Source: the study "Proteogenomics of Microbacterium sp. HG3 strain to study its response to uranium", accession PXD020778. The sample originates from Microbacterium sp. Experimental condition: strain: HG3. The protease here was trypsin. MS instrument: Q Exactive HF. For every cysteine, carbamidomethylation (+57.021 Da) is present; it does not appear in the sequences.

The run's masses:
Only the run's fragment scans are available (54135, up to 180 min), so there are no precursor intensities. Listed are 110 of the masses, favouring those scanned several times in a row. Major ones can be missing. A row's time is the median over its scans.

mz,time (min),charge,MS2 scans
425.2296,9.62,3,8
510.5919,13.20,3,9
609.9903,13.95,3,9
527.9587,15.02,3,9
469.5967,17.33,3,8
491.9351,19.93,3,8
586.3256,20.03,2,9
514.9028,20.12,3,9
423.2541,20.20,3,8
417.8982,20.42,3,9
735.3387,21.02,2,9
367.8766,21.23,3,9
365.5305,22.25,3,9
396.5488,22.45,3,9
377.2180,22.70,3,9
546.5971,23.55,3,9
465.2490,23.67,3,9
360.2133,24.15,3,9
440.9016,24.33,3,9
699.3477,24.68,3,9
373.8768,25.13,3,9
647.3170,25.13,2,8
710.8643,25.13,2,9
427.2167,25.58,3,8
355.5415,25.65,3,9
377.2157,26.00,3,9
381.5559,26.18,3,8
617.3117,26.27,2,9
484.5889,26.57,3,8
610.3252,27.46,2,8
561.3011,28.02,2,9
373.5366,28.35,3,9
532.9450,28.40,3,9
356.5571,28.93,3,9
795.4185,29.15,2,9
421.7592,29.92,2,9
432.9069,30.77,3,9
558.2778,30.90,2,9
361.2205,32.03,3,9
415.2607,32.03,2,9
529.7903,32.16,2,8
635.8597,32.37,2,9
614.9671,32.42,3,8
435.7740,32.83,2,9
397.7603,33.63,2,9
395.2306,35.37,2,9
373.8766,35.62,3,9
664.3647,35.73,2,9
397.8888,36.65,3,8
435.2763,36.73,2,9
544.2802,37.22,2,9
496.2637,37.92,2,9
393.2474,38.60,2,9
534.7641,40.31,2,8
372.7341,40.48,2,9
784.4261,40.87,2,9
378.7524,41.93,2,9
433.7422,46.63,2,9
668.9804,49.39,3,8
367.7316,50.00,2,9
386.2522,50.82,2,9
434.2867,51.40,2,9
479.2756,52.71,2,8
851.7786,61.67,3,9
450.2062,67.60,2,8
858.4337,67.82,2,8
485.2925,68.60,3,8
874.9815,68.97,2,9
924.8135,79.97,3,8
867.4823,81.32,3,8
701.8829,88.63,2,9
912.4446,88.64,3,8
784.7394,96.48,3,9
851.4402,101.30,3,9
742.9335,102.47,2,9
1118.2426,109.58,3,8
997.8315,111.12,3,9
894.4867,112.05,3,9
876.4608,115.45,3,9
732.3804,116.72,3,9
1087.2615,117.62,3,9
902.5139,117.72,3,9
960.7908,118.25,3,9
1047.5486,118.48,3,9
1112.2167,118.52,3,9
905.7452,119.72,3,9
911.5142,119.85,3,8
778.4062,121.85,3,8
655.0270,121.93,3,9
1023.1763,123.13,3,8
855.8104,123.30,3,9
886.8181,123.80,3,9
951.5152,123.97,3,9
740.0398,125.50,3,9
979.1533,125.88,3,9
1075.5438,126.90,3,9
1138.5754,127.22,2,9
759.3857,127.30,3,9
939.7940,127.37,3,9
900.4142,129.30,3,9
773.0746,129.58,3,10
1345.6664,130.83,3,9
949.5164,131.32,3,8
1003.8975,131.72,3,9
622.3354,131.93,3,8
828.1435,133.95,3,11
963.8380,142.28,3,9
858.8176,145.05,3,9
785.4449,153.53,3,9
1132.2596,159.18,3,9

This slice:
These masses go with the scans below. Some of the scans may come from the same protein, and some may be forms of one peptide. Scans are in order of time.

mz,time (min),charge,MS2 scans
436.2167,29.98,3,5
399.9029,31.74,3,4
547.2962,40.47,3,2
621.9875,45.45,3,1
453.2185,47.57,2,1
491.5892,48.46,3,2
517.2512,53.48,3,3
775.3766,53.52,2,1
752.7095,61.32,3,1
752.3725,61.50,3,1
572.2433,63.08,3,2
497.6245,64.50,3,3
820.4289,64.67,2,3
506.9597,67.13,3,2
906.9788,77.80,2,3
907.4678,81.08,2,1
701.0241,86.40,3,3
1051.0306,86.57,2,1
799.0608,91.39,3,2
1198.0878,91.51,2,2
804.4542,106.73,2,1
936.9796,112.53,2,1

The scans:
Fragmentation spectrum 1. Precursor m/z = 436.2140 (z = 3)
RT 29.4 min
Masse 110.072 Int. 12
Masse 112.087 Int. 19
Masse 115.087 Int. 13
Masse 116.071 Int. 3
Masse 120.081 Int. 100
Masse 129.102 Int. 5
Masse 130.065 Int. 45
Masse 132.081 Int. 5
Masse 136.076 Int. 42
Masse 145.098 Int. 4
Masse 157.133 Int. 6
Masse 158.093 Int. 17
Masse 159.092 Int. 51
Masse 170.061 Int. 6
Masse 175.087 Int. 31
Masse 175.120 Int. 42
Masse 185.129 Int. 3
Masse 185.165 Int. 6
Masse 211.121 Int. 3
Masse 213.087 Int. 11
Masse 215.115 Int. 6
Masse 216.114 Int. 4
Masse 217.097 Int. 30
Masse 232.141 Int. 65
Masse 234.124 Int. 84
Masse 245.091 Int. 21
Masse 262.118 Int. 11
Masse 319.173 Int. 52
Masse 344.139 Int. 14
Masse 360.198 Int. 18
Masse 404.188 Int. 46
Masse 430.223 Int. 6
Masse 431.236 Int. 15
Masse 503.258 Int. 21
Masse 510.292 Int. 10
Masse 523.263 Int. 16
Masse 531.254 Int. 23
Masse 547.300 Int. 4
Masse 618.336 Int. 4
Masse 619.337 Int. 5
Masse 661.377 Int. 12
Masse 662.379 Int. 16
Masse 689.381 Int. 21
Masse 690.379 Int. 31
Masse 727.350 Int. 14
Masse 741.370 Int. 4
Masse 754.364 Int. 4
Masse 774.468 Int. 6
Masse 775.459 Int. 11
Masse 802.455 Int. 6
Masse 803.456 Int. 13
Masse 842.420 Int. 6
Assignments:
mz,ion
175.120,y(1) +R
319.173,y(3) +GS
531.254,y(5) +PD
430.223,y(8)++ +TAR
523.263,y(9)++ +W
262.118,b(2) +NF
158.093,y(1)-NH3
741.370,y(7)-NH3
842.420,y(8)-NH3
245.091,b(2)-NH3
234.124,a(2)
213.087,internal PD
112.087,R-NH3 immonium
120.081,F immonium
159.092,W immonium
Assignment: NFWTARPDGSR [0.99]
From: Dehydrogenase (MLI01_16410, A0A4Y4B541, Microbacterium maritypicum)
Further peaks fit a co-eluting peptide: YRVGAAALVGDGR [z=3] - y(2) 232.141, y(4) 404.188, y(5) 503.258, b(5) 547.300, b(6) 618.336, b(8) 802.455

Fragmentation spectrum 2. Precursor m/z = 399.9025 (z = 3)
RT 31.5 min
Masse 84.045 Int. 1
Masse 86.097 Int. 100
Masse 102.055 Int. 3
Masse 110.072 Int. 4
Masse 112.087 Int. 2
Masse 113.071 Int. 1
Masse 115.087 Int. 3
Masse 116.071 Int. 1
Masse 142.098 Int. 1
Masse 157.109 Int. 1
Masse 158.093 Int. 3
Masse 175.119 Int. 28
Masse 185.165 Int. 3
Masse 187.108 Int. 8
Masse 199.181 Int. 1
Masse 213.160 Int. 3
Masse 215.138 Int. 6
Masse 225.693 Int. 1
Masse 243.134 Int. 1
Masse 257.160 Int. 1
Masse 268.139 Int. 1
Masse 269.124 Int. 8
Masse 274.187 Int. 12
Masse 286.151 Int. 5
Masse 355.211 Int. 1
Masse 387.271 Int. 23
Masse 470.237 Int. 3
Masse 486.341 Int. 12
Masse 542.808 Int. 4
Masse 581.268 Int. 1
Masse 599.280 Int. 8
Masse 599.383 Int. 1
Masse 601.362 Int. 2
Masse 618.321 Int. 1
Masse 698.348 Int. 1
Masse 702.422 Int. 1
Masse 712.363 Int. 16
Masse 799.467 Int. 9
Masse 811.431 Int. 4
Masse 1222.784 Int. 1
Assignments:
mz,ion
175.119,y(1) +R
274.187,y(2) +V
387.271,y(3) +L
486.341,y(4) +V
601.362,y(5) +D
799.467,y(7) +PT
542.808,y(9)++ +ER
243.134,b(2) +IE
712.363,b(6)
811.431,b(7) +V
157.109,y(1)-H2O
158.093,y(1)-NH3
257.160,y(2)-NH3
215.138,a(2)
185.165,internal VL-CO
213.160,internal VL
268.139,internal ER-H2O
286.151,internal ER
355.211,internal RPT
470.237,internal RPTD
84.045,E-H2O immonium
86.097,L/I immonium
102.055,E immonium
112.087,R-NH3 immonium
Assignment: IERPTDVLVR [0.99]

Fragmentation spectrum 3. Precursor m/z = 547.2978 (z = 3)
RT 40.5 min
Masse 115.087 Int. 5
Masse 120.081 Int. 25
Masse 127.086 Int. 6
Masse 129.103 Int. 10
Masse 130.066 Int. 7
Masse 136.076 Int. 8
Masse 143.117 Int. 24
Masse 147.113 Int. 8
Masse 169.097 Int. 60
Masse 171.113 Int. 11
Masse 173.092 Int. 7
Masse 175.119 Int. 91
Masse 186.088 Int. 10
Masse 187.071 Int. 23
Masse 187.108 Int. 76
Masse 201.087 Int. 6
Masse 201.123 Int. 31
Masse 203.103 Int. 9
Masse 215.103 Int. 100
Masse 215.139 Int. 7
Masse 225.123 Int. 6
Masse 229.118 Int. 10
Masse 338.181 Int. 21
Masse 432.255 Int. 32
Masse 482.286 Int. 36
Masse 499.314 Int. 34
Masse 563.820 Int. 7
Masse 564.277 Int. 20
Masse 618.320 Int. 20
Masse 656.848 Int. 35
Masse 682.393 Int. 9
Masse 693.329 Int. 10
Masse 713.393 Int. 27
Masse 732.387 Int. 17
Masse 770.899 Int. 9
Assignments:
mz,ion
175.119,y(1) +R
499.314,y(4) +PAR
563.820,y(10)++
656.848,y(12)++ +GE
713.393,y(13)++ +L
770.899,y(14)++ +D
215.103,b(2) +VD
482.286,y(4)-NH3
682.393,y(6)-NH3
187.108,a(2)
143.117,internal LG-CO
169.097,internal PA
171.113,internal LG
186.088,internal GQ
187.071,internal GE
201.123,internal TV
215.139,internal LT
229.118,internal DL
Assignment: VDLGEGQELTVPARR [0.90]

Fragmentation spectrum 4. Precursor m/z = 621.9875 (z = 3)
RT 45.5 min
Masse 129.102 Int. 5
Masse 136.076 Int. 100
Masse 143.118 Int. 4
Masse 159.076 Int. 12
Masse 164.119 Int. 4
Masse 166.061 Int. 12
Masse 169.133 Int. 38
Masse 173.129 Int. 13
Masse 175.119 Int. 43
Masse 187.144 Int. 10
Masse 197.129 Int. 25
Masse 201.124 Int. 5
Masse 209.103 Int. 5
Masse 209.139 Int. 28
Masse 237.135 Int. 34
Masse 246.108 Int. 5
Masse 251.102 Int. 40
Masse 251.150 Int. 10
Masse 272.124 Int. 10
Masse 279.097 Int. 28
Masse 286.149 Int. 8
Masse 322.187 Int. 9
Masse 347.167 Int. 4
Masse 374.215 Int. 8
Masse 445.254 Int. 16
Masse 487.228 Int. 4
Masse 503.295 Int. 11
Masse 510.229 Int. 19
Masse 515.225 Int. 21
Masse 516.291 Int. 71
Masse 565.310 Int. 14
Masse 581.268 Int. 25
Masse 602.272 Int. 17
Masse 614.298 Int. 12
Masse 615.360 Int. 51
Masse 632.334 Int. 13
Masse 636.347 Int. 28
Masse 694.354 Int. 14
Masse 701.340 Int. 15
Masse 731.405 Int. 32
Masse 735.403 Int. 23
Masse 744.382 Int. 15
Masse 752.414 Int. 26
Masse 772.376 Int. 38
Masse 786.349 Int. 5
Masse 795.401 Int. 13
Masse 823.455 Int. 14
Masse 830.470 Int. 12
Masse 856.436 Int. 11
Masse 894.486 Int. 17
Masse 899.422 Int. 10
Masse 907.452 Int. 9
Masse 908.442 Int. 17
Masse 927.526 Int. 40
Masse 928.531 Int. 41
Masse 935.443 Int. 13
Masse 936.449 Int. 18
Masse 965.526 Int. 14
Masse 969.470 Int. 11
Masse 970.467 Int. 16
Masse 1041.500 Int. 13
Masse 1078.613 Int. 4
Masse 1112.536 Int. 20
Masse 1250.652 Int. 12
Assignments:
mz,ion
175.119,y(1) +R
374.215,y(3) +AQ
445.254,y(4) +A
516.291,y(5) +A
615.360,y(6) +V
752.414,y(7) +H
823.455,y(8) +A
894.486,y(9) +A
965.526,y(10) +A
1078.613,y(11) +I
1250.652,y(13) +GD
279.097,b(2) +DY
515.225,b(4) +VH
614.298,b(5) +V
786.349,b(7) +GD
899.422,b(8) +I
970.467,b(9) +A
1041.500,b(10) +A
1112.536,b(11) +A
286.149,y(2)-NH3
735.403,y(7)-NH3
701.340,b(14)-H2O++
772.376,b(16)-H2O++
251.102,a(2)
487.228,a(4)
209.103,internal AH
209.139,internal VH-CO
237.135,internal VH
272.124,internal VGD
136.076,Y immonium
Assignment: DYVHVGDIAAAHVAAAQR [0.99]
From: UDP-glucose 4-epimerase (MLI01_29230, A0A4Y4B8C2, Microbacterium maritypicum)
Further peaks fit a co-eluting peptide: TVSHSLSAEGVTLAYGDR [z=3] - b(2) 201.124, y(3) 347.167, y(4) 510.229, y(5) 581.268, y(6) 694.354, y(7) 795.401, b(10) 969.470

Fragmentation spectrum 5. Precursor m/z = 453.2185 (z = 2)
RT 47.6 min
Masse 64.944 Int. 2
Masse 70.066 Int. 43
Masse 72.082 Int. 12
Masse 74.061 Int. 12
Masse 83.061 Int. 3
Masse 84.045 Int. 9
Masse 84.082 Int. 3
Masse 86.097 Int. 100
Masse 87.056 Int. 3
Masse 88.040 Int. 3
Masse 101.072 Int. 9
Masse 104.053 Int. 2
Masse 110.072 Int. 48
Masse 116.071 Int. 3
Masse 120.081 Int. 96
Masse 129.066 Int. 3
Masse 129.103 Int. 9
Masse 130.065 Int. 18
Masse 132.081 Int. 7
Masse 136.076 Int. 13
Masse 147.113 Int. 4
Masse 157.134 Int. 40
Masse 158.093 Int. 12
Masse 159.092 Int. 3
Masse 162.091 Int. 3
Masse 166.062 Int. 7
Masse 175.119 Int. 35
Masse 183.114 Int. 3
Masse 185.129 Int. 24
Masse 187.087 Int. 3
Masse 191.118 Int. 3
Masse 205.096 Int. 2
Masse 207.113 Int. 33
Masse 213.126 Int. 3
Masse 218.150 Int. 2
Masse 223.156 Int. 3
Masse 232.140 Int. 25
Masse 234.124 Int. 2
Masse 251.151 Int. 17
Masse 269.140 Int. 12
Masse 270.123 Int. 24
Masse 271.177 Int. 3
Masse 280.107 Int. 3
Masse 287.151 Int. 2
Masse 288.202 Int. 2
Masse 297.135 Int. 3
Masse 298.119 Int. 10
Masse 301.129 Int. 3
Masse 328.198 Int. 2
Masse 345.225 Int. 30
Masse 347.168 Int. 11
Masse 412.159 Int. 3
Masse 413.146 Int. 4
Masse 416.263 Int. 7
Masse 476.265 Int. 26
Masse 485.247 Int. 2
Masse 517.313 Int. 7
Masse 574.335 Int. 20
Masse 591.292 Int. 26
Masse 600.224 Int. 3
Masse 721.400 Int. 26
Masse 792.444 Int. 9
Assignments:
mz,ion
175.119,y(1) +R
288.202,y(2) +I
345.225,y(3) +G
476.265,y(4) +M
591.292,y(5) +D
158.093,y(1)-NH3
271.177,y(2)-NH3
328.198,y(3)-NH3
297.135,b(2)-H2O
298.119,b(2)-NH3
412.159,b(3)-H2O
413.146,b(3)-NH3
600.224,b(5)-H2O
101.072,a(1)
287.151,a(2)
84.045,Q-NH3 immonium
86.097,L/I immonium
88.040,D immonium
104.053,M immonium
159.092,W immonium
Assignment: QWDMGIR [0.99]
From: Glycosyltransferase (F6W70_05860, A0AAD3ZZV8, Microbacterium maritypicum)
Further peaks fit a co-eluting peptide: LAFGTAGLR [z=2] - b(2) 185.129, y(4) 416.263, y(5) 517.313, y(6) 574.335, y(7) 721.400

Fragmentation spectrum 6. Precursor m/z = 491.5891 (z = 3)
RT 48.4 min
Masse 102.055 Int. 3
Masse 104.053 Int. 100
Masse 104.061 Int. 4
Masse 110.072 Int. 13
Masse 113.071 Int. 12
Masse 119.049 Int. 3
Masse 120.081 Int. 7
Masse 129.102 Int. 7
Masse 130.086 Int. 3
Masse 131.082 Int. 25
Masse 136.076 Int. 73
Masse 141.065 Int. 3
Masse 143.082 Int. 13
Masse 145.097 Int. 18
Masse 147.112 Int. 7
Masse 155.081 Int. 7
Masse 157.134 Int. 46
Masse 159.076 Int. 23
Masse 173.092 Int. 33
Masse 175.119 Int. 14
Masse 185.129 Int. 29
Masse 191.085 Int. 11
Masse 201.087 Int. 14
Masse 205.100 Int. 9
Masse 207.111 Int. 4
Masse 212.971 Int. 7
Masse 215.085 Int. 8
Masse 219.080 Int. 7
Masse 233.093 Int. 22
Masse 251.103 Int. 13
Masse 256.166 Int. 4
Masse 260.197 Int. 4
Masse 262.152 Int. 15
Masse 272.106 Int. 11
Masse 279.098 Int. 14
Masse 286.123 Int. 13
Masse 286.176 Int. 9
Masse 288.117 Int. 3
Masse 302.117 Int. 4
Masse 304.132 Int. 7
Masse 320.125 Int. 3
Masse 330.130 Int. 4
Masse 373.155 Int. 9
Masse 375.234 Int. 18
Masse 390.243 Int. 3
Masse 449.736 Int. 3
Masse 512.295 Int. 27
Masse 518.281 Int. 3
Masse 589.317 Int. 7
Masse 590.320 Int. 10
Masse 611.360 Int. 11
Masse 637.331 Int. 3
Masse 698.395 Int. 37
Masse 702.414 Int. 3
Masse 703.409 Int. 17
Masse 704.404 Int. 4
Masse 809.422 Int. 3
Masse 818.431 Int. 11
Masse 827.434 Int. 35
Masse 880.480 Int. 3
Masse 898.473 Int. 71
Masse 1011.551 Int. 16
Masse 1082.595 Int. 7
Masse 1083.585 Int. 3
Assignments:
mz,ion
175.119,y(1) +R
262.152,y(2) +S
375.234,y(3) +I
512.295,y(4) +H
611.360,y(5) +V
698.395,y(6) +S
827.434,y(7) +E
898.473,y(8) +A
449.736,y(8)++
1011.551,y(9) +I
1082.595,y(10) +A
159.076,b(2) +AS
809.422,y(7)-H2O
880.480,y(8)-H2O
141.065,b(2)-H2O
272.106,b(3)-H2O
373.155,b(4)-H2O
131.082,a(2)
145.097,internal TA-CO
155.081,internal TA-H2O
157.134,internal AI-CO
173.092,internal TA
185.129,internal AI
191.085,internal SM-CO
201.087,internal AE
205.100,internal MT-CO
215.085,internal MT-H2O
219.080,internal SM
233.093,internal MT
256.166,internal AIA
286.123,internal MTA-H2O
286.176,internal TAI
288.117,internal AES
302.117,internal SMT-H2O
304.132,internal MTA
320.125,internal SMT
102.055,E immonium
104.053,M immonium
110.072,H immonium
Assignment: ASMTAIAESVHISR [0.99]

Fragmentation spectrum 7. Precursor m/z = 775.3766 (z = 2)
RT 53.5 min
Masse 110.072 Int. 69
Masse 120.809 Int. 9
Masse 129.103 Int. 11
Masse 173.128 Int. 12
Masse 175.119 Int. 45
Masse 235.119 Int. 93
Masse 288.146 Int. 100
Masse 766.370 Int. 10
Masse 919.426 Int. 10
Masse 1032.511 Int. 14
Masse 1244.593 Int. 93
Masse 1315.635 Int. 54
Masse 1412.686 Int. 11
Assignments:
mz,ion
175.119,y(1) +R
919.426,y(7)
1032.511,y(8) +I
1244.593,y(10) +PD
1315.635,y(11) +A
1412.686,y(12) +P
235.119,b(2) +HP
288.146,b(3)-H2O
766.370,precursor-H2O++
110.072,H immonium
Assignment: HPAPDILESWNDR [0.99]
From: Dehydrogenase (MLI01_16410, A0A4Y4B541, Microbacterium maritypicum)

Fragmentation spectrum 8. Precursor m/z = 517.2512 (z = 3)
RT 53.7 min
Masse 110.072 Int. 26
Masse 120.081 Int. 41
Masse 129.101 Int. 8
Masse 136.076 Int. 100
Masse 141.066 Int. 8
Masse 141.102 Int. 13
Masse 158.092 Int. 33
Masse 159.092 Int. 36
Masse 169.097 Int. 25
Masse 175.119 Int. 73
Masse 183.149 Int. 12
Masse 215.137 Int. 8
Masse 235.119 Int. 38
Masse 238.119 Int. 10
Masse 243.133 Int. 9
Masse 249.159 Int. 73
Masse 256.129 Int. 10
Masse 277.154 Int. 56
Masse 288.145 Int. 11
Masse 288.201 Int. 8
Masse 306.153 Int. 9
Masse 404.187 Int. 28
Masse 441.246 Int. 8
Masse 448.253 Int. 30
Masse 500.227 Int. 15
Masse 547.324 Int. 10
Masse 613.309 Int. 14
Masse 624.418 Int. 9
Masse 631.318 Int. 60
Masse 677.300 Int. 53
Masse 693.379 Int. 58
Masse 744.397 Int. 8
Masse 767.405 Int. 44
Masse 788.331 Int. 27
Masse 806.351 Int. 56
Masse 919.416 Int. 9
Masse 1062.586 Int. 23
Same neutral mass as scan 7, at another charge and at about the same time. Shared peaks include scan 7's b(2), y(1) and y(7).
Assignments:
mz,ion
175.119,y(1) +R
404.187,y(3) +ND
677.300,y(5) +SW
806.351,y(6) +E
919.416,y(7) +L
235.119,b(2) +HP
306.153,b(3) +A
631.318,b(6) +PDI
744.397,b(7) +L
158.092,y(1)-NH3
788.331,y(6)-H2O
288.145,b(3)-H2O
500.227,b(5)-H2O
613.309,b(6)-H2O
141.102,internal PA-CO
169.097,internal PA
215.137,internal LE-CO
243.133,internal LE
110.072,H immonium
159.092,W immonium
Assignment: HPAPDILESWNDR [0.99]
From: Dehydrogenase (MLI01_16410, A0A4Y4B541, Microbacterium maritypicum)

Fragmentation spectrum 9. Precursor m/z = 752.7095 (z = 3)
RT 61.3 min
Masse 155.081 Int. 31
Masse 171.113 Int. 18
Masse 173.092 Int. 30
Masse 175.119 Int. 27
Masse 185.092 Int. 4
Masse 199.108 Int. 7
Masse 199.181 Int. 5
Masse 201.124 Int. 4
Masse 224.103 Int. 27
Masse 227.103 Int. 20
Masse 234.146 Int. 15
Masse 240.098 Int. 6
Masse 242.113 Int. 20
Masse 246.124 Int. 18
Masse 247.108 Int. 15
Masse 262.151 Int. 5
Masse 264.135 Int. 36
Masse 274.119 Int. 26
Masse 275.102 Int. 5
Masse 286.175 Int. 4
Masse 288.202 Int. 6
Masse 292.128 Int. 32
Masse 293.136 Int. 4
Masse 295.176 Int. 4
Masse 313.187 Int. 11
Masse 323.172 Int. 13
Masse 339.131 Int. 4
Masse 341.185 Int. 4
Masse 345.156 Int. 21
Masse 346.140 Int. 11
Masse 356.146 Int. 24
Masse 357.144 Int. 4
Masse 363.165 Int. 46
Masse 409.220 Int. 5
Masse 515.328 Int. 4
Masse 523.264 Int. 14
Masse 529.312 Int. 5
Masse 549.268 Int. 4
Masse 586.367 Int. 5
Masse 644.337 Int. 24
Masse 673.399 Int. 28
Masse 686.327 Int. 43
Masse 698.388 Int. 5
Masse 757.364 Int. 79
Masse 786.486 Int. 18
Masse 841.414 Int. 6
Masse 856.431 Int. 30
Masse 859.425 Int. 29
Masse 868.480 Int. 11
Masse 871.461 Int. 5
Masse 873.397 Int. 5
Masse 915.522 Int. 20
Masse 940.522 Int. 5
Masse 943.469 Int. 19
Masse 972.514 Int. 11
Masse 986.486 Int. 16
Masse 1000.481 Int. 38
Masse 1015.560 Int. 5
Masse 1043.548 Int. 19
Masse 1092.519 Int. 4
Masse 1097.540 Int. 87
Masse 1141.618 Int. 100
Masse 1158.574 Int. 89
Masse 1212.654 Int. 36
Assignments:
mz,ion
175.119,y(1) +R
262.151,y(2) +S
409.220,y(3) +F
523.264,y(4) +N
686.327,y(5) +Y
757.364,y(6) +A
856.431,y(7) +V
943.469,y(8) +S
1000.481,y(9) +G
1097.540,y(10) +P
549.268,y(10)++
173.092,b(2) +TA
286.175,b(3) +L
529.312,b(5) +SR
644.337,b(6) +N[Deamidated]
859.425,b(9) +GGT
972.514,b(10) +L
1043.548,b(11) +A
1158.574,b(12) +D
155.081,b(2)-H2O
841.414,b(9)-H2O
1015.560,a(11)
171.113,internal VA
201.124,internal LS
224.103,internal PGS-H2O
242.113,internal PGS
341.185,internal PGSV
Assignment: TALSRN[Deamidated]GGTLADPGSVAYNFSR selected as M+1 [0.90]
From: Probable transcriptional regulatory protein F6W70_08635 (F6W70_08635, A0A4Y4BB00, Microbacterium maritypicum)

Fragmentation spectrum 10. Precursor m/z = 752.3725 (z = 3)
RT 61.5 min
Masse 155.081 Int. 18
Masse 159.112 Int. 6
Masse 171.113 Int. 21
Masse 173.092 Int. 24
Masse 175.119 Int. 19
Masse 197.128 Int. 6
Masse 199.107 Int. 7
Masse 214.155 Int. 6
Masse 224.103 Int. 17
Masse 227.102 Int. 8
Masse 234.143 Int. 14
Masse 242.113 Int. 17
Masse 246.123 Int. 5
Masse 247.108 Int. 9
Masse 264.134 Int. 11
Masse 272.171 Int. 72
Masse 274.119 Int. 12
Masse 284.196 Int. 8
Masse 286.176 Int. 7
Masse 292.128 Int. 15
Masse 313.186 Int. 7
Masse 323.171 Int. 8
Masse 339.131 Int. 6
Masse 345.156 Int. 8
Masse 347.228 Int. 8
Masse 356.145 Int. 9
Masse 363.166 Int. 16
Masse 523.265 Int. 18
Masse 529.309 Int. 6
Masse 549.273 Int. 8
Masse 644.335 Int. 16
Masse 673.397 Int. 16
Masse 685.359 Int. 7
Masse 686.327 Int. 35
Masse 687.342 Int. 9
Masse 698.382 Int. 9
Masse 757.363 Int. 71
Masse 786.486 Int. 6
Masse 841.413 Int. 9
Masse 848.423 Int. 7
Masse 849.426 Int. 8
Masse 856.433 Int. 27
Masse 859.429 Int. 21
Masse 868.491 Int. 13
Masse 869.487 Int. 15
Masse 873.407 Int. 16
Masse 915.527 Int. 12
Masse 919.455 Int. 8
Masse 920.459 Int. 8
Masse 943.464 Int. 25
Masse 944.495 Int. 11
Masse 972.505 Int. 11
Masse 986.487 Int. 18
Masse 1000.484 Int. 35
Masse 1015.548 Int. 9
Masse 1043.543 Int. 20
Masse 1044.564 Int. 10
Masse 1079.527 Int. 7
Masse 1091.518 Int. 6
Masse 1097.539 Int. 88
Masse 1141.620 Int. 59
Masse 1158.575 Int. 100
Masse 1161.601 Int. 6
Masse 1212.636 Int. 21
Assignments:
mz,ion
175.119,y(1) +R
523.265,y(4) +NFS
686.327,y(5) +Y
757.363,y(6) +A
856.433,y(7) +V
943.464,y(8) +S
1000.484,y(9) +G
1097.539,y(10) +P
549.273,y(10)++
173.092,b(2) +TA
286.176,b(3) +L
529.309,b(5) +SR
644.335,b(6) +N[Deamidated]
859.429,b(9) +GGT
972.505,b(10) +L
1043.543,b(11) +A
1158.575,b(12) +D
1079.527,y(10)-H2O
155.081,b(2)-H2O
841.413,b(9)-H2O
1015.548,a(11)
171.113,internal VA
224.103,internal PGS-H2O
242.113,internal PGS
Assignment: TALSRN[Deamidated]GGTLADPGSVAYNFSR [0.98]
From: Probable transcriptional regulatory protein F6W70_08635 (F6W70_08635, A0A4Y4BB00, Microbacterium maritypicum)

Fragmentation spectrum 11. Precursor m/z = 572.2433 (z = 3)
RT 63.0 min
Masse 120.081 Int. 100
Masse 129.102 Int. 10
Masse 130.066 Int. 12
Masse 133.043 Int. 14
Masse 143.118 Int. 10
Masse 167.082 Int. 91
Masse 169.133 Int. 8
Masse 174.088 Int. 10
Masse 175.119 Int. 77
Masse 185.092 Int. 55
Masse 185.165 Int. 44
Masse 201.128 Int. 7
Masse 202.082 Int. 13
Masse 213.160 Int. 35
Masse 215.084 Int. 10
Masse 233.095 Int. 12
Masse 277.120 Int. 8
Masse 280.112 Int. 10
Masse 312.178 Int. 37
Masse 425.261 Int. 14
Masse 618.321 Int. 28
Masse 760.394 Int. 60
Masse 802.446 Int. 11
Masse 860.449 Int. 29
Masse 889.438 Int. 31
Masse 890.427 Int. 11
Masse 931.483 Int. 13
Assignments:
mz,ion
175.119,y(1) +R
312.178,y(2) +H
425.261,y(3) +I
760.394,y(6) +GMF
889.438,y(7) +E
233.095,a(2)
174.088,internal NS-CO
202.082,internal NS
277.120,internal FE
120.081,F immonium
133.043,C(cam) immonium
Assignment: EMNSGCFEGMFIHR [0.90]
From: Glycosyltransferase (F6W70_05860, A0AAD3ZZV8, Microbacterium maritypicum)

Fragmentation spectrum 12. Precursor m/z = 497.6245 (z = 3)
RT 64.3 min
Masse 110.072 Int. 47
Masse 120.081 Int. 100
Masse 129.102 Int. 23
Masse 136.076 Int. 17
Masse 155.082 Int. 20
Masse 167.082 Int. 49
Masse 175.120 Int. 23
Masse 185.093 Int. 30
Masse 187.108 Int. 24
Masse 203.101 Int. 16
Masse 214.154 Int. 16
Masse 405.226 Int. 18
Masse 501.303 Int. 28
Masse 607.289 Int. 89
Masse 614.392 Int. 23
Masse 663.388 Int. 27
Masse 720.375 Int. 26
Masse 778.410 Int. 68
Assignments:
mz,ion
175.120,y(1) +R
663.388,y(5)
778.410,y(6) +D
501.303,b(5)
614.392,b(6) +I
120.081,F immonium
Assignment: KTTAVIVDEFVLR [0.90]
From: Glycosyltransferase (F6W70_05860, A0AAD3ZZV8, Microbacterium maritypicum)

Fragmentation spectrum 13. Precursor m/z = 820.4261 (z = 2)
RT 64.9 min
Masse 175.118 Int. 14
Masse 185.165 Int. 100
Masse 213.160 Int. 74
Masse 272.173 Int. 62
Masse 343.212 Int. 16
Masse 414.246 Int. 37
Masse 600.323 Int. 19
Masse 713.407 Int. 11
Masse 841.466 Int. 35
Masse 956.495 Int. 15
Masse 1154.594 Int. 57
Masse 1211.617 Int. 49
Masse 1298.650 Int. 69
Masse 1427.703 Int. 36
Assignments:
mz,ion
175.118,y(1) +R
272.173,y(2) +P
343.212,y(3) +A
414.246,y(4) +A
600.323,y(5) +W
713.407,y(6) +L
841.466,y(7) +Q
956.495,y(8) +D
1154.594,y(10) +PT
1211.617,y(11) +G
1298.650,y(12) +S
1427.703,y(13) +E
213.160,b(2) +VL
185.165,a(2)
Assignment: VLESGPTDQLWAAPR [0.99]

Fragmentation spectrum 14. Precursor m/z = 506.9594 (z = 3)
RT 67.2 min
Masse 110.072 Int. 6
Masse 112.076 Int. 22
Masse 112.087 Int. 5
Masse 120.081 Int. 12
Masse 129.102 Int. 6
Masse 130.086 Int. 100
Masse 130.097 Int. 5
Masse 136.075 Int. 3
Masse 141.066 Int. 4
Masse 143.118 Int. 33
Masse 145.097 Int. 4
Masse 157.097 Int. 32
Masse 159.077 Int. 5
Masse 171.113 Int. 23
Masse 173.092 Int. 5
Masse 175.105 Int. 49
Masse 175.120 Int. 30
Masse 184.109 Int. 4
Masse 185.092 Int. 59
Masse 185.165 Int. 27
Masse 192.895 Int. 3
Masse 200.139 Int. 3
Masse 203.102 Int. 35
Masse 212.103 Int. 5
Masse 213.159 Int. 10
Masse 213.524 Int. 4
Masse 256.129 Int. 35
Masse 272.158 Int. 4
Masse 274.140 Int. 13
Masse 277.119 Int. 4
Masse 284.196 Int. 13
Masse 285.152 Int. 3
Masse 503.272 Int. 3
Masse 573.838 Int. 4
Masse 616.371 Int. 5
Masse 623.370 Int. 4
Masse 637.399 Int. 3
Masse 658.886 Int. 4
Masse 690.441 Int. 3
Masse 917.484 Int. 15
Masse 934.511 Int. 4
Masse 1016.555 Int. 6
Assignments:
mz,ion
175.120,y(1) +R
690.441,y(5)
934.511,y(7) +DE
573.838,y(9)++ +IV
623.370,y(10)++ +V
658.886,y(11)++ +A
203.102,b(2) +TT
274.140,b(3) +A
917.484,y(7)-NH3
1016.555,y(8)-NH3
185.092,b(2)-H2O
256.129,b(3)-H2O
175.105,a(2)
143.118,internal AV-CO
145.097,internal TA-CO
171.113,internal AV
173.092,internal TA
185.165,internal VI-CO
213.159,internal VI
272.158,internal TAV
277.119,internal EF
284.196,internal AVI
112.087,R-NH3 immonium
120.081,F immonium
Assignment: TTAVIVDEFVLRR [0.99]
From: Glycosyltransferase (F6W70_05860, A0AAD3ZZV8, Microbacterium maritypicum)

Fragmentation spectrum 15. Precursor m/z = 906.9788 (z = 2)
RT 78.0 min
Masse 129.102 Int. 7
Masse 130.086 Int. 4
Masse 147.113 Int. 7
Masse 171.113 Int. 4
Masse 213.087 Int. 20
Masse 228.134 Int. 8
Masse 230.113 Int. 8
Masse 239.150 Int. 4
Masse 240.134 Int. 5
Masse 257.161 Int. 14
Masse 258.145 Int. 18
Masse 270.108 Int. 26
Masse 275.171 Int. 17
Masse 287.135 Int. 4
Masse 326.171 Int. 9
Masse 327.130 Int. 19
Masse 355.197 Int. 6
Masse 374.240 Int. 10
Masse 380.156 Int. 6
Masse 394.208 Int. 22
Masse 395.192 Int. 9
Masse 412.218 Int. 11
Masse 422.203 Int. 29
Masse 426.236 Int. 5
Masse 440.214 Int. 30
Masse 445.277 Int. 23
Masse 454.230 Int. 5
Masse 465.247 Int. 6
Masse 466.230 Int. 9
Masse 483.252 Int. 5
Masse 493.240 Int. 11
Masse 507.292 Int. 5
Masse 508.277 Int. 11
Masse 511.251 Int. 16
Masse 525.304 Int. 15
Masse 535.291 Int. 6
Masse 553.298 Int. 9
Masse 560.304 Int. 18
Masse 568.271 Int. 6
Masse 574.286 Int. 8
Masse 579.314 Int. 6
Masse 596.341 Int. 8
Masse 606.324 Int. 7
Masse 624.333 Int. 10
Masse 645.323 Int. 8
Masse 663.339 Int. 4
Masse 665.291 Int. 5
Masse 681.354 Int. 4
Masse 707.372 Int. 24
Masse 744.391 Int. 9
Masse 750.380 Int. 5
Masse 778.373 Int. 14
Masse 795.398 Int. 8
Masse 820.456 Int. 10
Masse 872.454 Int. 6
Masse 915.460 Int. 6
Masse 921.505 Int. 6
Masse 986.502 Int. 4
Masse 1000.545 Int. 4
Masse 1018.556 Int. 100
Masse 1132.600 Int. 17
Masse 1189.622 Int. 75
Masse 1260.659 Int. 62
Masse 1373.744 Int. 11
Assignments:
mz,ion
147.113,y(1) +K
275.171,y(2) +Q
374.240,y(3) +V
445.277,y(4) +A
560.304,y(5) +D
707.372,y(6) +F
820.456,y(7) +L
921.505,y(8) +T
1018.556,y(9) +P
1132.600,y(10) +N
1189.622,y(11) +G
1260.659,y(12) +A
1373.744,y(13) +L
171.113,b(2) +LG
228.134,b(3) +G
440.214,b(5) +PD
553.298,b(6) +L
624.333,b(7) +A
681.354,b(8) +G
795.398,b(9) +N
129.102,y(1)-H2O
130.086,y(1)-NH3
257.161,y(2)-H2O
258.145,y(2)-NH3
1000.545,y(9)-H2O
422.203,b(5)-H2O
535.291,b(6)-H2O
606.324,b(7)-H2O
663.339,b(8)-H2O
778.373,b(9)-NH3
412.218,a(5)
525.304,a(6)
596.341,a(7)
213.087,internal PD
270.108,internal GPD
326.171,internal PDL
327.130,internal GGPD
426.236,internal NPTL
454.230,internal PDLAG
568.271,internal PDLAGN
574.286,internal PTLFD
645.323,internal PTLFDA
Assignment: LGGPDLAGNPTLFDAVQK [0.99]
From: Probable transcriptional regulatory protein F6W70_08635 (F6W70_08635, A0A4Y4BB00, Microbacterium maritypicum)

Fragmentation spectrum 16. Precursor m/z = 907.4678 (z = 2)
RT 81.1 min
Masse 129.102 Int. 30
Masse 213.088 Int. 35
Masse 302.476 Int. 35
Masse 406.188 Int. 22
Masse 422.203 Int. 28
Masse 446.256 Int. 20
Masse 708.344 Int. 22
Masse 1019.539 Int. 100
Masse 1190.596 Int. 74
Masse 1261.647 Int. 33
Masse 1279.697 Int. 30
Relative to scan 15, the neutral mass is about 0.98 Da heavier. Shifted by that mass: that scan's y(4) to 446.256, y(6) to 708.344, y(9) to 1019.539, y(11) to 1190.596, y(12) to 1261.647.
Assignments:
mz,ion
446.256,y(4)
708.344,y(6) +FD
1019.539,y(9) +PTL
1190.596,y(11) +GN
1261.647,y(12) +A
129.102,y(1)-H2O
422.203,b(5)-H2O
Assignment: LGGPDLAGNPTLFDAVQ[Deamidated]K [0.85]
From: Probable transcriptional regulatory protein F6W70_08635 (F6W70_08635, A0A4Y4BB00, Microbacterium maritypicum)

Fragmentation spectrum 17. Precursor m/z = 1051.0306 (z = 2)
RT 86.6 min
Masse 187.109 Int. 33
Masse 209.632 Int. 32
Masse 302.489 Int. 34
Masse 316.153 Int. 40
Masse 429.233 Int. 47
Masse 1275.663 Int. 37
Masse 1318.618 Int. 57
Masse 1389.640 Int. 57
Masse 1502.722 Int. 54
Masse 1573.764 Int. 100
Assignments:
mz,ion
1318.618,y(12)
1389.640,y(13) +A
1502.722,y(14) +L
1573.764,y(15) +A
187.109,b(2) +SV
316.153,b(3) +E
429.233,b(4) +L
Assignment: SVELVALADDTAAEYGIAHR [0.90]

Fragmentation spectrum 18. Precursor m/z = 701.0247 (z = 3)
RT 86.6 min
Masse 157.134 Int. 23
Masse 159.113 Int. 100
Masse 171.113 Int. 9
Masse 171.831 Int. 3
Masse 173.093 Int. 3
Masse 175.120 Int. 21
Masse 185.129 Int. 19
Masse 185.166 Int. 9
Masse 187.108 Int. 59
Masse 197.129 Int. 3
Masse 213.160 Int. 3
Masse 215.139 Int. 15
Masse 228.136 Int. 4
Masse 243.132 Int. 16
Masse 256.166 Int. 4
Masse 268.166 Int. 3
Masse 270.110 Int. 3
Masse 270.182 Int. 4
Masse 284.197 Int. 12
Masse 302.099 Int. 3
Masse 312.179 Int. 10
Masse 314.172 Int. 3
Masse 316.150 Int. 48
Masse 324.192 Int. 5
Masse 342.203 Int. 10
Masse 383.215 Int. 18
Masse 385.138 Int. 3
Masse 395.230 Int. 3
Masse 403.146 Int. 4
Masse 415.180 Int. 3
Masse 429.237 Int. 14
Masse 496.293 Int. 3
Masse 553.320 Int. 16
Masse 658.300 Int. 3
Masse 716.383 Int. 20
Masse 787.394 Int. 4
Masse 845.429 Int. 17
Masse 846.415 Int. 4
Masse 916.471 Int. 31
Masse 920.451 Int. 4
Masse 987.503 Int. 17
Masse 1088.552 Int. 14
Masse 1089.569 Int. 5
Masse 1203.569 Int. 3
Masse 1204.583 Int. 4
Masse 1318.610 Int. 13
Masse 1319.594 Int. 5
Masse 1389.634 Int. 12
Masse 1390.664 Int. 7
The same neutral mass as scan 17, in a different charge state and at about the same time. The peaks in common include scan 17's b(2), b(3), b(4), y(12) and y(13).
Assignments:
mz,ion
175.120,y(1) +R
312.179,y(2) +H
383.215,y(3) +A
496.293,y(4) +I
553.320,y(5) +G
716.383,y(6) +Y
845.429,y(7) +E
916.471,y(8) +A
987.503,y(9) +A
1088.552,y(10) +T
1203.569,y(11) +D
1318.610,y(12) +D
1389.634,y(13) +A
787.394,y(15)++ +AL
187.108,b(2) +SV
316.150,b(3) +E
429.237,b(4) +L
159.113,a(2)
157.134,internal AL-CO
171.113,internal VA
173.093,internal TA
185.129,internal AL
185.166,internal LV-CO
213.160,internal LV
215.139,internal EL-CO
243.132,internal EL
256.166,internal ALA
284.197,internal LVA
302.099,internal ADD
324.192,internal VEL-H2O
342.203,internal VEL
403.146,internal ADDT
415.180,internal LADD
1204.583,y(11) 13C
Assignment: SVELVALADDTAAEYGIAHR [0.99]

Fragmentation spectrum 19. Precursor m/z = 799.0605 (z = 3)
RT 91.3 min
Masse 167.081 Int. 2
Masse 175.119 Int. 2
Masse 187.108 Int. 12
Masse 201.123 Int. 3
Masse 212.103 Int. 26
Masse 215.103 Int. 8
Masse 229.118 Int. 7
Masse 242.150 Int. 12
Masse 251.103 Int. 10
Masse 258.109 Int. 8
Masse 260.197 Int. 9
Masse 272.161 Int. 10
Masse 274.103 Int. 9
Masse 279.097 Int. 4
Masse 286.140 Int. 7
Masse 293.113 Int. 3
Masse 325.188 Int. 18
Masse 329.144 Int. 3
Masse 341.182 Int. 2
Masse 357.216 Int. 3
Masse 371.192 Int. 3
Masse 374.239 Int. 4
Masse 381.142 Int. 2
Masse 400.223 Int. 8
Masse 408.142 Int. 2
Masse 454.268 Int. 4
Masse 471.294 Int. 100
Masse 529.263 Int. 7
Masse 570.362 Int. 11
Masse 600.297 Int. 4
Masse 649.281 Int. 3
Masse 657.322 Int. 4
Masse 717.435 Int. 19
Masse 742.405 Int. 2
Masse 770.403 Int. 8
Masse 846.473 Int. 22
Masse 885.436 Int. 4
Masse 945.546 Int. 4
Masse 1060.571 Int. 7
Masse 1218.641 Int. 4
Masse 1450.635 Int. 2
Assignments:
mz,ion
260.197,y(2) +LK
374.239,y(3) +N
471.294,y(4) +P
570.362,y(5) +V
717.435,y(6) +F
846.473,y(7) +E
945.546,y(8) +V
1060.571,y(9) +D
1218.641,y(11) +SA
272.161,b(3) +SAL
400.223,b(4) +Q
529.263,b(5) +E
600.297,b(6) +A
657.322,b(7) +G
770.403,b(8) +I
885.436,b(9) +D
1450.635,b(14)
357.216,y(3)-NH3
454.268,y(4)-NH3
187.108,internal DV-CO
201.123,internal ID-CO
212.103,internal PN
215.103,internal DV
229.118,internal ID
242.150,internal LQ
251.103,internal DY-CO
258.109,internal QE
274.103,internal SAD
279.097,internal DY
286.140,internal GID
293.113,internal YE
325.188,internal PNL
329.144,internal QEA
371.192,internal LQE
408.142,internal DYE
Assignment: SALQEAGIDYESADVEFVPNLK [0.99]
From: Probable transcriptional regulatory protein F6W70_08635 (F6W70_08635, A0A4Y4BB00, Microbacterium maritypicum)

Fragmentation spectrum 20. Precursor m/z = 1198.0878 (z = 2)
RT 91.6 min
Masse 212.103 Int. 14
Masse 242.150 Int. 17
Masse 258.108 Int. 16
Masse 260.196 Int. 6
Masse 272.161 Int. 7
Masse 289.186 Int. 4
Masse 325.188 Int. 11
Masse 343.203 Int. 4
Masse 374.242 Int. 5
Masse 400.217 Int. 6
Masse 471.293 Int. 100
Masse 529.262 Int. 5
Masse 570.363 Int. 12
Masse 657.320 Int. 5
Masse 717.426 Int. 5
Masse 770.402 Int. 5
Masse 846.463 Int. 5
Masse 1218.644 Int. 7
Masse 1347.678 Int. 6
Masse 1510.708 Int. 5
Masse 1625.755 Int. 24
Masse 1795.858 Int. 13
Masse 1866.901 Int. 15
The same neutral mass as scan 19, in a different charge state and at about the same time. Recurring here: that scan's b(8), y(2), y(3), y(4), y(5), y(6), y(7) and y(11).
Assignments:
mz,ion
260.196,y(2) +LK
374.242,y(3) +N
471.293,y(4) +P
570.363,y(5) +V
717.426,y(6) +F
846.463,y(7) +E
1218.644,y(11)
1347.678,y(12) +E
1625.755,y(14) +DY
1795.858,y(16) +GI
1866.901,y(17) +A
272.161,b(3) +SAL
400.217,b(4) +Q
529.262,b(5) +E
657.320,b(7) +AG
770.402,b(8) +I
212.103,internal PN
242.150,internal LQ
258.108,internal QE
325.188,internal PNL
Assignment: SALQEAGIDYESADVEFVPNLK [0.99]
From: Probable transcriptional regulatory protein F6W70_08635 (F6W70_08635, A0A4Y4BB00, Microbacterium maritypicum)

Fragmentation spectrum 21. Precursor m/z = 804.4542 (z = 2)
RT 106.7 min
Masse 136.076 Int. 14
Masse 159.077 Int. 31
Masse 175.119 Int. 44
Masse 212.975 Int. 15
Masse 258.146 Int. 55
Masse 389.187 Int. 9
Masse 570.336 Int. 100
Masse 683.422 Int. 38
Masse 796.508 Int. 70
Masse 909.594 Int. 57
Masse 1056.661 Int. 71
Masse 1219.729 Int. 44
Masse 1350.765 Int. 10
Assignments:
mz,ion
175.119,y(1) +R
570.336,y(5)
683.422,y(6) +I
796.508,y(7) +L
909.594,y(8) +I
1056.661,y(9) +F
1219.729,y(10) +Y
1350.765,y(11) +M
159.077,b(2) +TG
258.146,b(3) +V
389.187,b(4) +M
136.076,Y immonium
Assignment: TGVMYFILIPQAVR [0.99]
From: Amino acid ABC transporter permease (PWF71_05925, A0AAJ5VDF5, Microbacterium maritypicum)

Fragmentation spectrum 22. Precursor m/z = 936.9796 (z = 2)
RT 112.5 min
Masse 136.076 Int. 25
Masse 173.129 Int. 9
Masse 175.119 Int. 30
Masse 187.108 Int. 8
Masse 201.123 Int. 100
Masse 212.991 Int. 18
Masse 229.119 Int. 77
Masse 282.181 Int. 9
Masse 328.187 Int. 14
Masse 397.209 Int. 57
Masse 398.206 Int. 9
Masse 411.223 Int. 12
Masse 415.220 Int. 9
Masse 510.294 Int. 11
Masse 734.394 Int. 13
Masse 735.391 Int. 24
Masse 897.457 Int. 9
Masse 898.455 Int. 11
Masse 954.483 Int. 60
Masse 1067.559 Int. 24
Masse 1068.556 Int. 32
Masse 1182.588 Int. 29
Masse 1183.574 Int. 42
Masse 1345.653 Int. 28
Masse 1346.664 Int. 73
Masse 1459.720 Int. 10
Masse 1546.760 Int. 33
Assignments:
mz,ion
175.119,y(1) +R
734.394,y(7)
897.457,y(8) +Y
954.483,y(9) +G
1067.559,y(10) +L
1182.588,y(11) +D
1345.653,y(12) +Y
229.119,b(2) +DI
328.187,b(3) +V
415.220,b(4) +S
397.209,b(4)-H2O
510.294,b(5)-H2O
201.123,a(2)
187.108,internal VS
136.076,Y immonium
Assignment: DIVSLYDLGYGNGAFLR [0.99]

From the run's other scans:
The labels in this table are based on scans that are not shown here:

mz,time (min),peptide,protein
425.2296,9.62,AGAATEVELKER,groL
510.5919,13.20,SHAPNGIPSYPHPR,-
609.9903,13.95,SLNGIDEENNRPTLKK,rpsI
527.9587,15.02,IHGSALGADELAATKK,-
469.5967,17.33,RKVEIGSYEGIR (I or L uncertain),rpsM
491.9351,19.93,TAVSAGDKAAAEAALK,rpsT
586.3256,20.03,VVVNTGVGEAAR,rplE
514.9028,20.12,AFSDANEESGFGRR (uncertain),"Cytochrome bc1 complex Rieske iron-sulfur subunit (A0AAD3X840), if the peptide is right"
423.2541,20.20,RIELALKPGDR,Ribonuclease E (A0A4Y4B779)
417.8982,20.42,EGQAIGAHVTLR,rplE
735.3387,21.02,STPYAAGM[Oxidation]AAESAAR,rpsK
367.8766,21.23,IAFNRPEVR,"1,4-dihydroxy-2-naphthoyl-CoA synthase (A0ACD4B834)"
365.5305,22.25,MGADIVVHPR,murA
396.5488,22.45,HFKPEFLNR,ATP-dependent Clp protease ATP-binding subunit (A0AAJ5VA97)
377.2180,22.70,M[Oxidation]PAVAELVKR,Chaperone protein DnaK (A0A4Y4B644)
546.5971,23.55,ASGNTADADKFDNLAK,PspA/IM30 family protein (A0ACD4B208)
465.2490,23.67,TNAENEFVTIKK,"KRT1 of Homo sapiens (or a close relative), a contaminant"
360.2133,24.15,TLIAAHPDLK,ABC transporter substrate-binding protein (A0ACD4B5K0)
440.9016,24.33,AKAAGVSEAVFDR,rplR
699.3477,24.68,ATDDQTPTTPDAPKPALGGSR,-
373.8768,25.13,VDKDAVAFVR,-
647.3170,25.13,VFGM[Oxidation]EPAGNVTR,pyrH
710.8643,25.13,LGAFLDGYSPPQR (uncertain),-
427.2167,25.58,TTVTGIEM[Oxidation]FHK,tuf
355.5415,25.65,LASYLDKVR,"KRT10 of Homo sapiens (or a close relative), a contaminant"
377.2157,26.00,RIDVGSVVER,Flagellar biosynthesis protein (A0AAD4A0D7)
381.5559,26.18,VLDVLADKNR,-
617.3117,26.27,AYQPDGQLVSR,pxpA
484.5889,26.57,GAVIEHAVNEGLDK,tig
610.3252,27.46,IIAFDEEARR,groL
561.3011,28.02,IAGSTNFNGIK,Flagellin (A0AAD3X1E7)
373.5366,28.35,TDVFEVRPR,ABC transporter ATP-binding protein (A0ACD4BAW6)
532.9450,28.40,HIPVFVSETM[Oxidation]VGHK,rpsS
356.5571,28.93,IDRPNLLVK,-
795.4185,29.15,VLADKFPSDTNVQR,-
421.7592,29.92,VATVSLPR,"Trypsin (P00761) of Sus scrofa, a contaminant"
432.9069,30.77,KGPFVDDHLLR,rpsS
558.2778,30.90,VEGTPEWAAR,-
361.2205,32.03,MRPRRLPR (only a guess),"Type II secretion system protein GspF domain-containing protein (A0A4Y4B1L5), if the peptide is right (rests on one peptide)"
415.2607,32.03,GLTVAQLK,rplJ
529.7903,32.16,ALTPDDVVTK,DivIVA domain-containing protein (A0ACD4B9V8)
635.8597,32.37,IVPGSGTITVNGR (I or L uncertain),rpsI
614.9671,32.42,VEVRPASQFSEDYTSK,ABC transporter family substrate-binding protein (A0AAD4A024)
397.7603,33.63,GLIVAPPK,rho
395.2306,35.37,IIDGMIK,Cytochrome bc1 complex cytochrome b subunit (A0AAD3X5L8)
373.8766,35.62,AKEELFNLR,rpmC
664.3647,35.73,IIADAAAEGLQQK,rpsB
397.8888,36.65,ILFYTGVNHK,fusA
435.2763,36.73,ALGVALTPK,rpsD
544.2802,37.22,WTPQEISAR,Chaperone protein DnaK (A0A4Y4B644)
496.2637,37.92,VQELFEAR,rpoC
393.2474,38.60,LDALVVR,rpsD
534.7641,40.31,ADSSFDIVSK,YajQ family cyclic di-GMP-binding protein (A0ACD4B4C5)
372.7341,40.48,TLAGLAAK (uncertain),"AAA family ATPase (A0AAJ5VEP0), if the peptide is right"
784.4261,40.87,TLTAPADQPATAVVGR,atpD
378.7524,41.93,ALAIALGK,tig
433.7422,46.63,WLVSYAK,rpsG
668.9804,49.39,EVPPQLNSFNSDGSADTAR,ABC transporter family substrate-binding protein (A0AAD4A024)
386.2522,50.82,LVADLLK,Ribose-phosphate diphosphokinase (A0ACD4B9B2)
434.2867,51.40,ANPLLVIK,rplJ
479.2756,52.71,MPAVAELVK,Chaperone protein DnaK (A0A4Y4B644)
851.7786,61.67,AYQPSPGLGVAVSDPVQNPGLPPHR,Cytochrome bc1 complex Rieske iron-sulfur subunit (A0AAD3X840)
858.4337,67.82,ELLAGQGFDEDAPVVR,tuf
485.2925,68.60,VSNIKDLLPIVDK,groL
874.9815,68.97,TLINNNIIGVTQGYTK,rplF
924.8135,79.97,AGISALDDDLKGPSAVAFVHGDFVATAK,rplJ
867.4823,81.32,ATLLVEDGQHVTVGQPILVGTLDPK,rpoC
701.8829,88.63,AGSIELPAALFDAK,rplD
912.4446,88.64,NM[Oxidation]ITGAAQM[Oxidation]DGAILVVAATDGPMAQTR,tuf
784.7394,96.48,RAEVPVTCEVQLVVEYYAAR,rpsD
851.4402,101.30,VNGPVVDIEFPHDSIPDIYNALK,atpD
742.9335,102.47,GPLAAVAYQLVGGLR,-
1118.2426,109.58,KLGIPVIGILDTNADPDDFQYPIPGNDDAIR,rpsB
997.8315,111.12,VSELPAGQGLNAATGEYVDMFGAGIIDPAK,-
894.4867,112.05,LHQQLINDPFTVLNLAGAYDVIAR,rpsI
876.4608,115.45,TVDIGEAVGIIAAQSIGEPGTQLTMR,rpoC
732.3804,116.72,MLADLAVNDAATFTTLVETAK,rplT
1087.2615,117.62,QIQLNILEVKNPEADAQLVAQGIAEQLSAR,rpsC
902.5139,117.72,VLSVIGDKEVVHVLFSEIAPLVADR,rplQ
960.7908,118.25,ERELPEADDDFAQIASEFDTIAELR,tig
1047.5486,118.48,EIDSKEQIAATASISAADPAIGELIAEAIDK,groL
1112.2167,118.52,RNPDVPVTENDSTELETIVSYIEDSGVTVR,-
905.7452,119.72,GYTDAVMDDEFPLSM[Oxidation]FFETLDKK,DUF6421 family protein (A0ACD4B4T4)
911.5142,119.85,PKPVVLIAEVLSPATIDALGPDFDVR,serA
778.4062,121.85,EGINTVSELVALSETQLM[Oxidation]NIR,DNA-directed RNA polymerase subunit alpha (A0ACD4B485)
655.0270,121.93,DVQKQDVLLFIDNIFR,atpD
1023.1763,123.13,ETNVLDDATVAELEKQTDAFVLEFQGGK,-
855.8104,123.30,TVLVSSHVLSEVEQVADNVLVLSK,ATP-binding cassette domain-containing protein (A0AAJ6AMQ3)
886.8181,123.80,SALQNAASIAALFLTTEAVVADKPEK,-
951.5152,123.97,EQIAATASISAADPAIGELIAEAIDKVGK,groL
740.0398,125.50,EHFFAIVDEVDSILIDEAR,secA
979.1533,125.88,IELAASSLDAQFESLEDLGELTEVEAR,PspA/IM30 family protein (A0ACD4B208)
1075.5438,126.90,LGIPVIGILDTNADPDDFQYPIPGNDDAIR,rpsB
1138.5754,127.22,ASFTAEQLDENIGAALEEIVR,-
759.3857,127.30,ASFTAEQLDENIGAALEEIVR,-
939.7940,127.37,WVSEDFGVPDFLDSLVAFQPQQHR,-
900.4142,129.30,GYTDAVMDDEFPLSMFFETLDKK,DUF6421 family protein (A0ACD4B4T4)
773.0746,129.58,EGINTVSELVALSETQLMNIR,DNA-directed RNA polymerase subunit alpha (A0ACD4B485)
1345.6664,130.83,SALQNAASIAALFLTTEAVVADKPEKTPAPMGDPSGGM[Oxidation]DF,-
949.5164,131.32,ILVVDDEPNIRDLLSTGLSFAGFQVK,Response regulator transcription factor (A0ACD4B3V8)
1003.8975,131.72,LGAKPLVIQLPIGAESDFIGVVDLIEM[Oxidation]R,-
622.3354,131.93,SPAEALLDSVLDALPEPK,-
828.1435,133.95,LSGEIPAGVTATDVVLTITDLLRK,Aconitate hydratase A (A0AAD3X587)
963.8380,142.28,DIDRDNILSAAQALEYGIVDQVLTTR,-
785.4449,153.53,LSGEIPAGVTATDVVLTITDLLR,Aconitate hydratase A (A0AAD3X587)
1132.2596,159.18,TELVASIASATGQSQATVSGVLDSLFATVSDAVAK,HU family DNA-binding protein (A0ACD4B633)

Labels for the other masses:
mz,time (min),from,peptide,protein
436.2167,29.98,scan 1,NFWTARPDGSR,Dehydrogenase (A0A4Y4B541)
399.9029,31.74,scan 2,IERPTDVLVR,-
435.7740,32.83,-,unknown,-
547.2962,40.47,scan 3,VDLGEGQELTVPARR,-
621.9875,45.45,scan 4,DYVHVGDIAAAHVAAAQR,UDP-glucose 4-epimerase (A0A4Y4B8C2)
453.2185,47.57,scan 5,QWDMGIR,Glycosyltransferase (A0AAD3ZZV8)
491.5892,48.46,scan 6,ASMTAIAESVHISR,-
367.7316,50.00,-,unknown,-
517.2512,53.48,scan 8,HPAPDILESWNDR,Dehydrogenase (A0A4Y4B541)
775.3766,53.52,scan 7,HPAPDILESWNDR,Dehydrogenase (A0A4Y4B541)
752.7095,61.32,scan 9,TALSRN[Deamidated]GGTLADPGSVAYNFSR selected as M+1,Probable transcriptional regulatory protein F6W70_08635 (A0A4Y4BB00)
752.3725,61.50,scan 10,TALSRN[Deamidated]GGTLADPGSVAYNFSR,Probable transcriptional regulatory protein F6W70_08635 (A0A4Y4BB00)
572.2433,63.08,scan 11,EMNSGCFEGMFIHR,Glycosyltransferase (A0AAD3ZZV8)
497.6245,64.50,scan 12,KTTAVIVDEFVLR,Glycosyltransferase (A0AAD3ZZV8)
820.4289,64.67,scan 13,VLESGPTDQLWAAPR,-
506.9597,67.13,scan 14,TTAVIVDEFVLRR,Glycosyltransferase (A0AAD3ZZV8)
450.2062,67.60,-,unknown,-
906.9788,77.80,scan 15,LGGPDLAGNPTLFDAVQK,Probable transcriptional regulatory protein F6W70_08635 (A0A4Y4BB00)
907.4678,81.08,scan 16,LGGPDLAGNPTLFDAVQ[Deamidated]K,Probable transcriptional regulatory protein F6W70_08635 (A0A4Y4BB00)
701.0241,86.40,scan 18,SVELVALADDTAAEYGIAHR,-
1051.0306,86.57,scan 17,SVELVALADDTAAEYGIAHR,-
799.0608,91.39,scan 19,SALQEAGIDYESADVEFVPNLK,Probable transcriptional regulatory protein F6W70_08635 (A0A4Y4BB00)
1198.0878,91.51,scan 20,SALQEAGIDYESADVEFVPNLK,Probable transcriptional regulatory protein F6W70_08635 (A0A4Y4BB00)
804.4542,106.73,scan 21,TGVMYFILIPQAVR,Amino acid ABC transporter permease (A0AAJ5VDF5)
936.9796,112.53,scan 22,DIVSLYDLGYGNGAFLR,-
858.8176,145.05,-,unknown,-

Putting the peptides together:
- Scans 1, 7 and 8: 2 peptides of Dehydrogenase (MLI01_16410, A0A4Y4B541, Microbacterium maritypicum). These scans cover residues 43-53 and 86-98 of its 158 residues.
- Scans 5, 11, 12 and 14: 4 peptides of Glycosyltransferase (F6W70_05860, A0AAD3ZZV8, Microbacterium maritypicum). These scans cover residues 166-179, 208-221 and 227-233 of its 322 residues.
- Scans 9, 10, 15, 16, 19 and 20: 3 peptides of Probable transcriptional regulatory protein F6W70_08635 (F6W70_08635, A0A4Y4BB00, Microbacterium maritypicum). These scans cover residues 38-55, 116-137 and 186-207 of its 253 residues.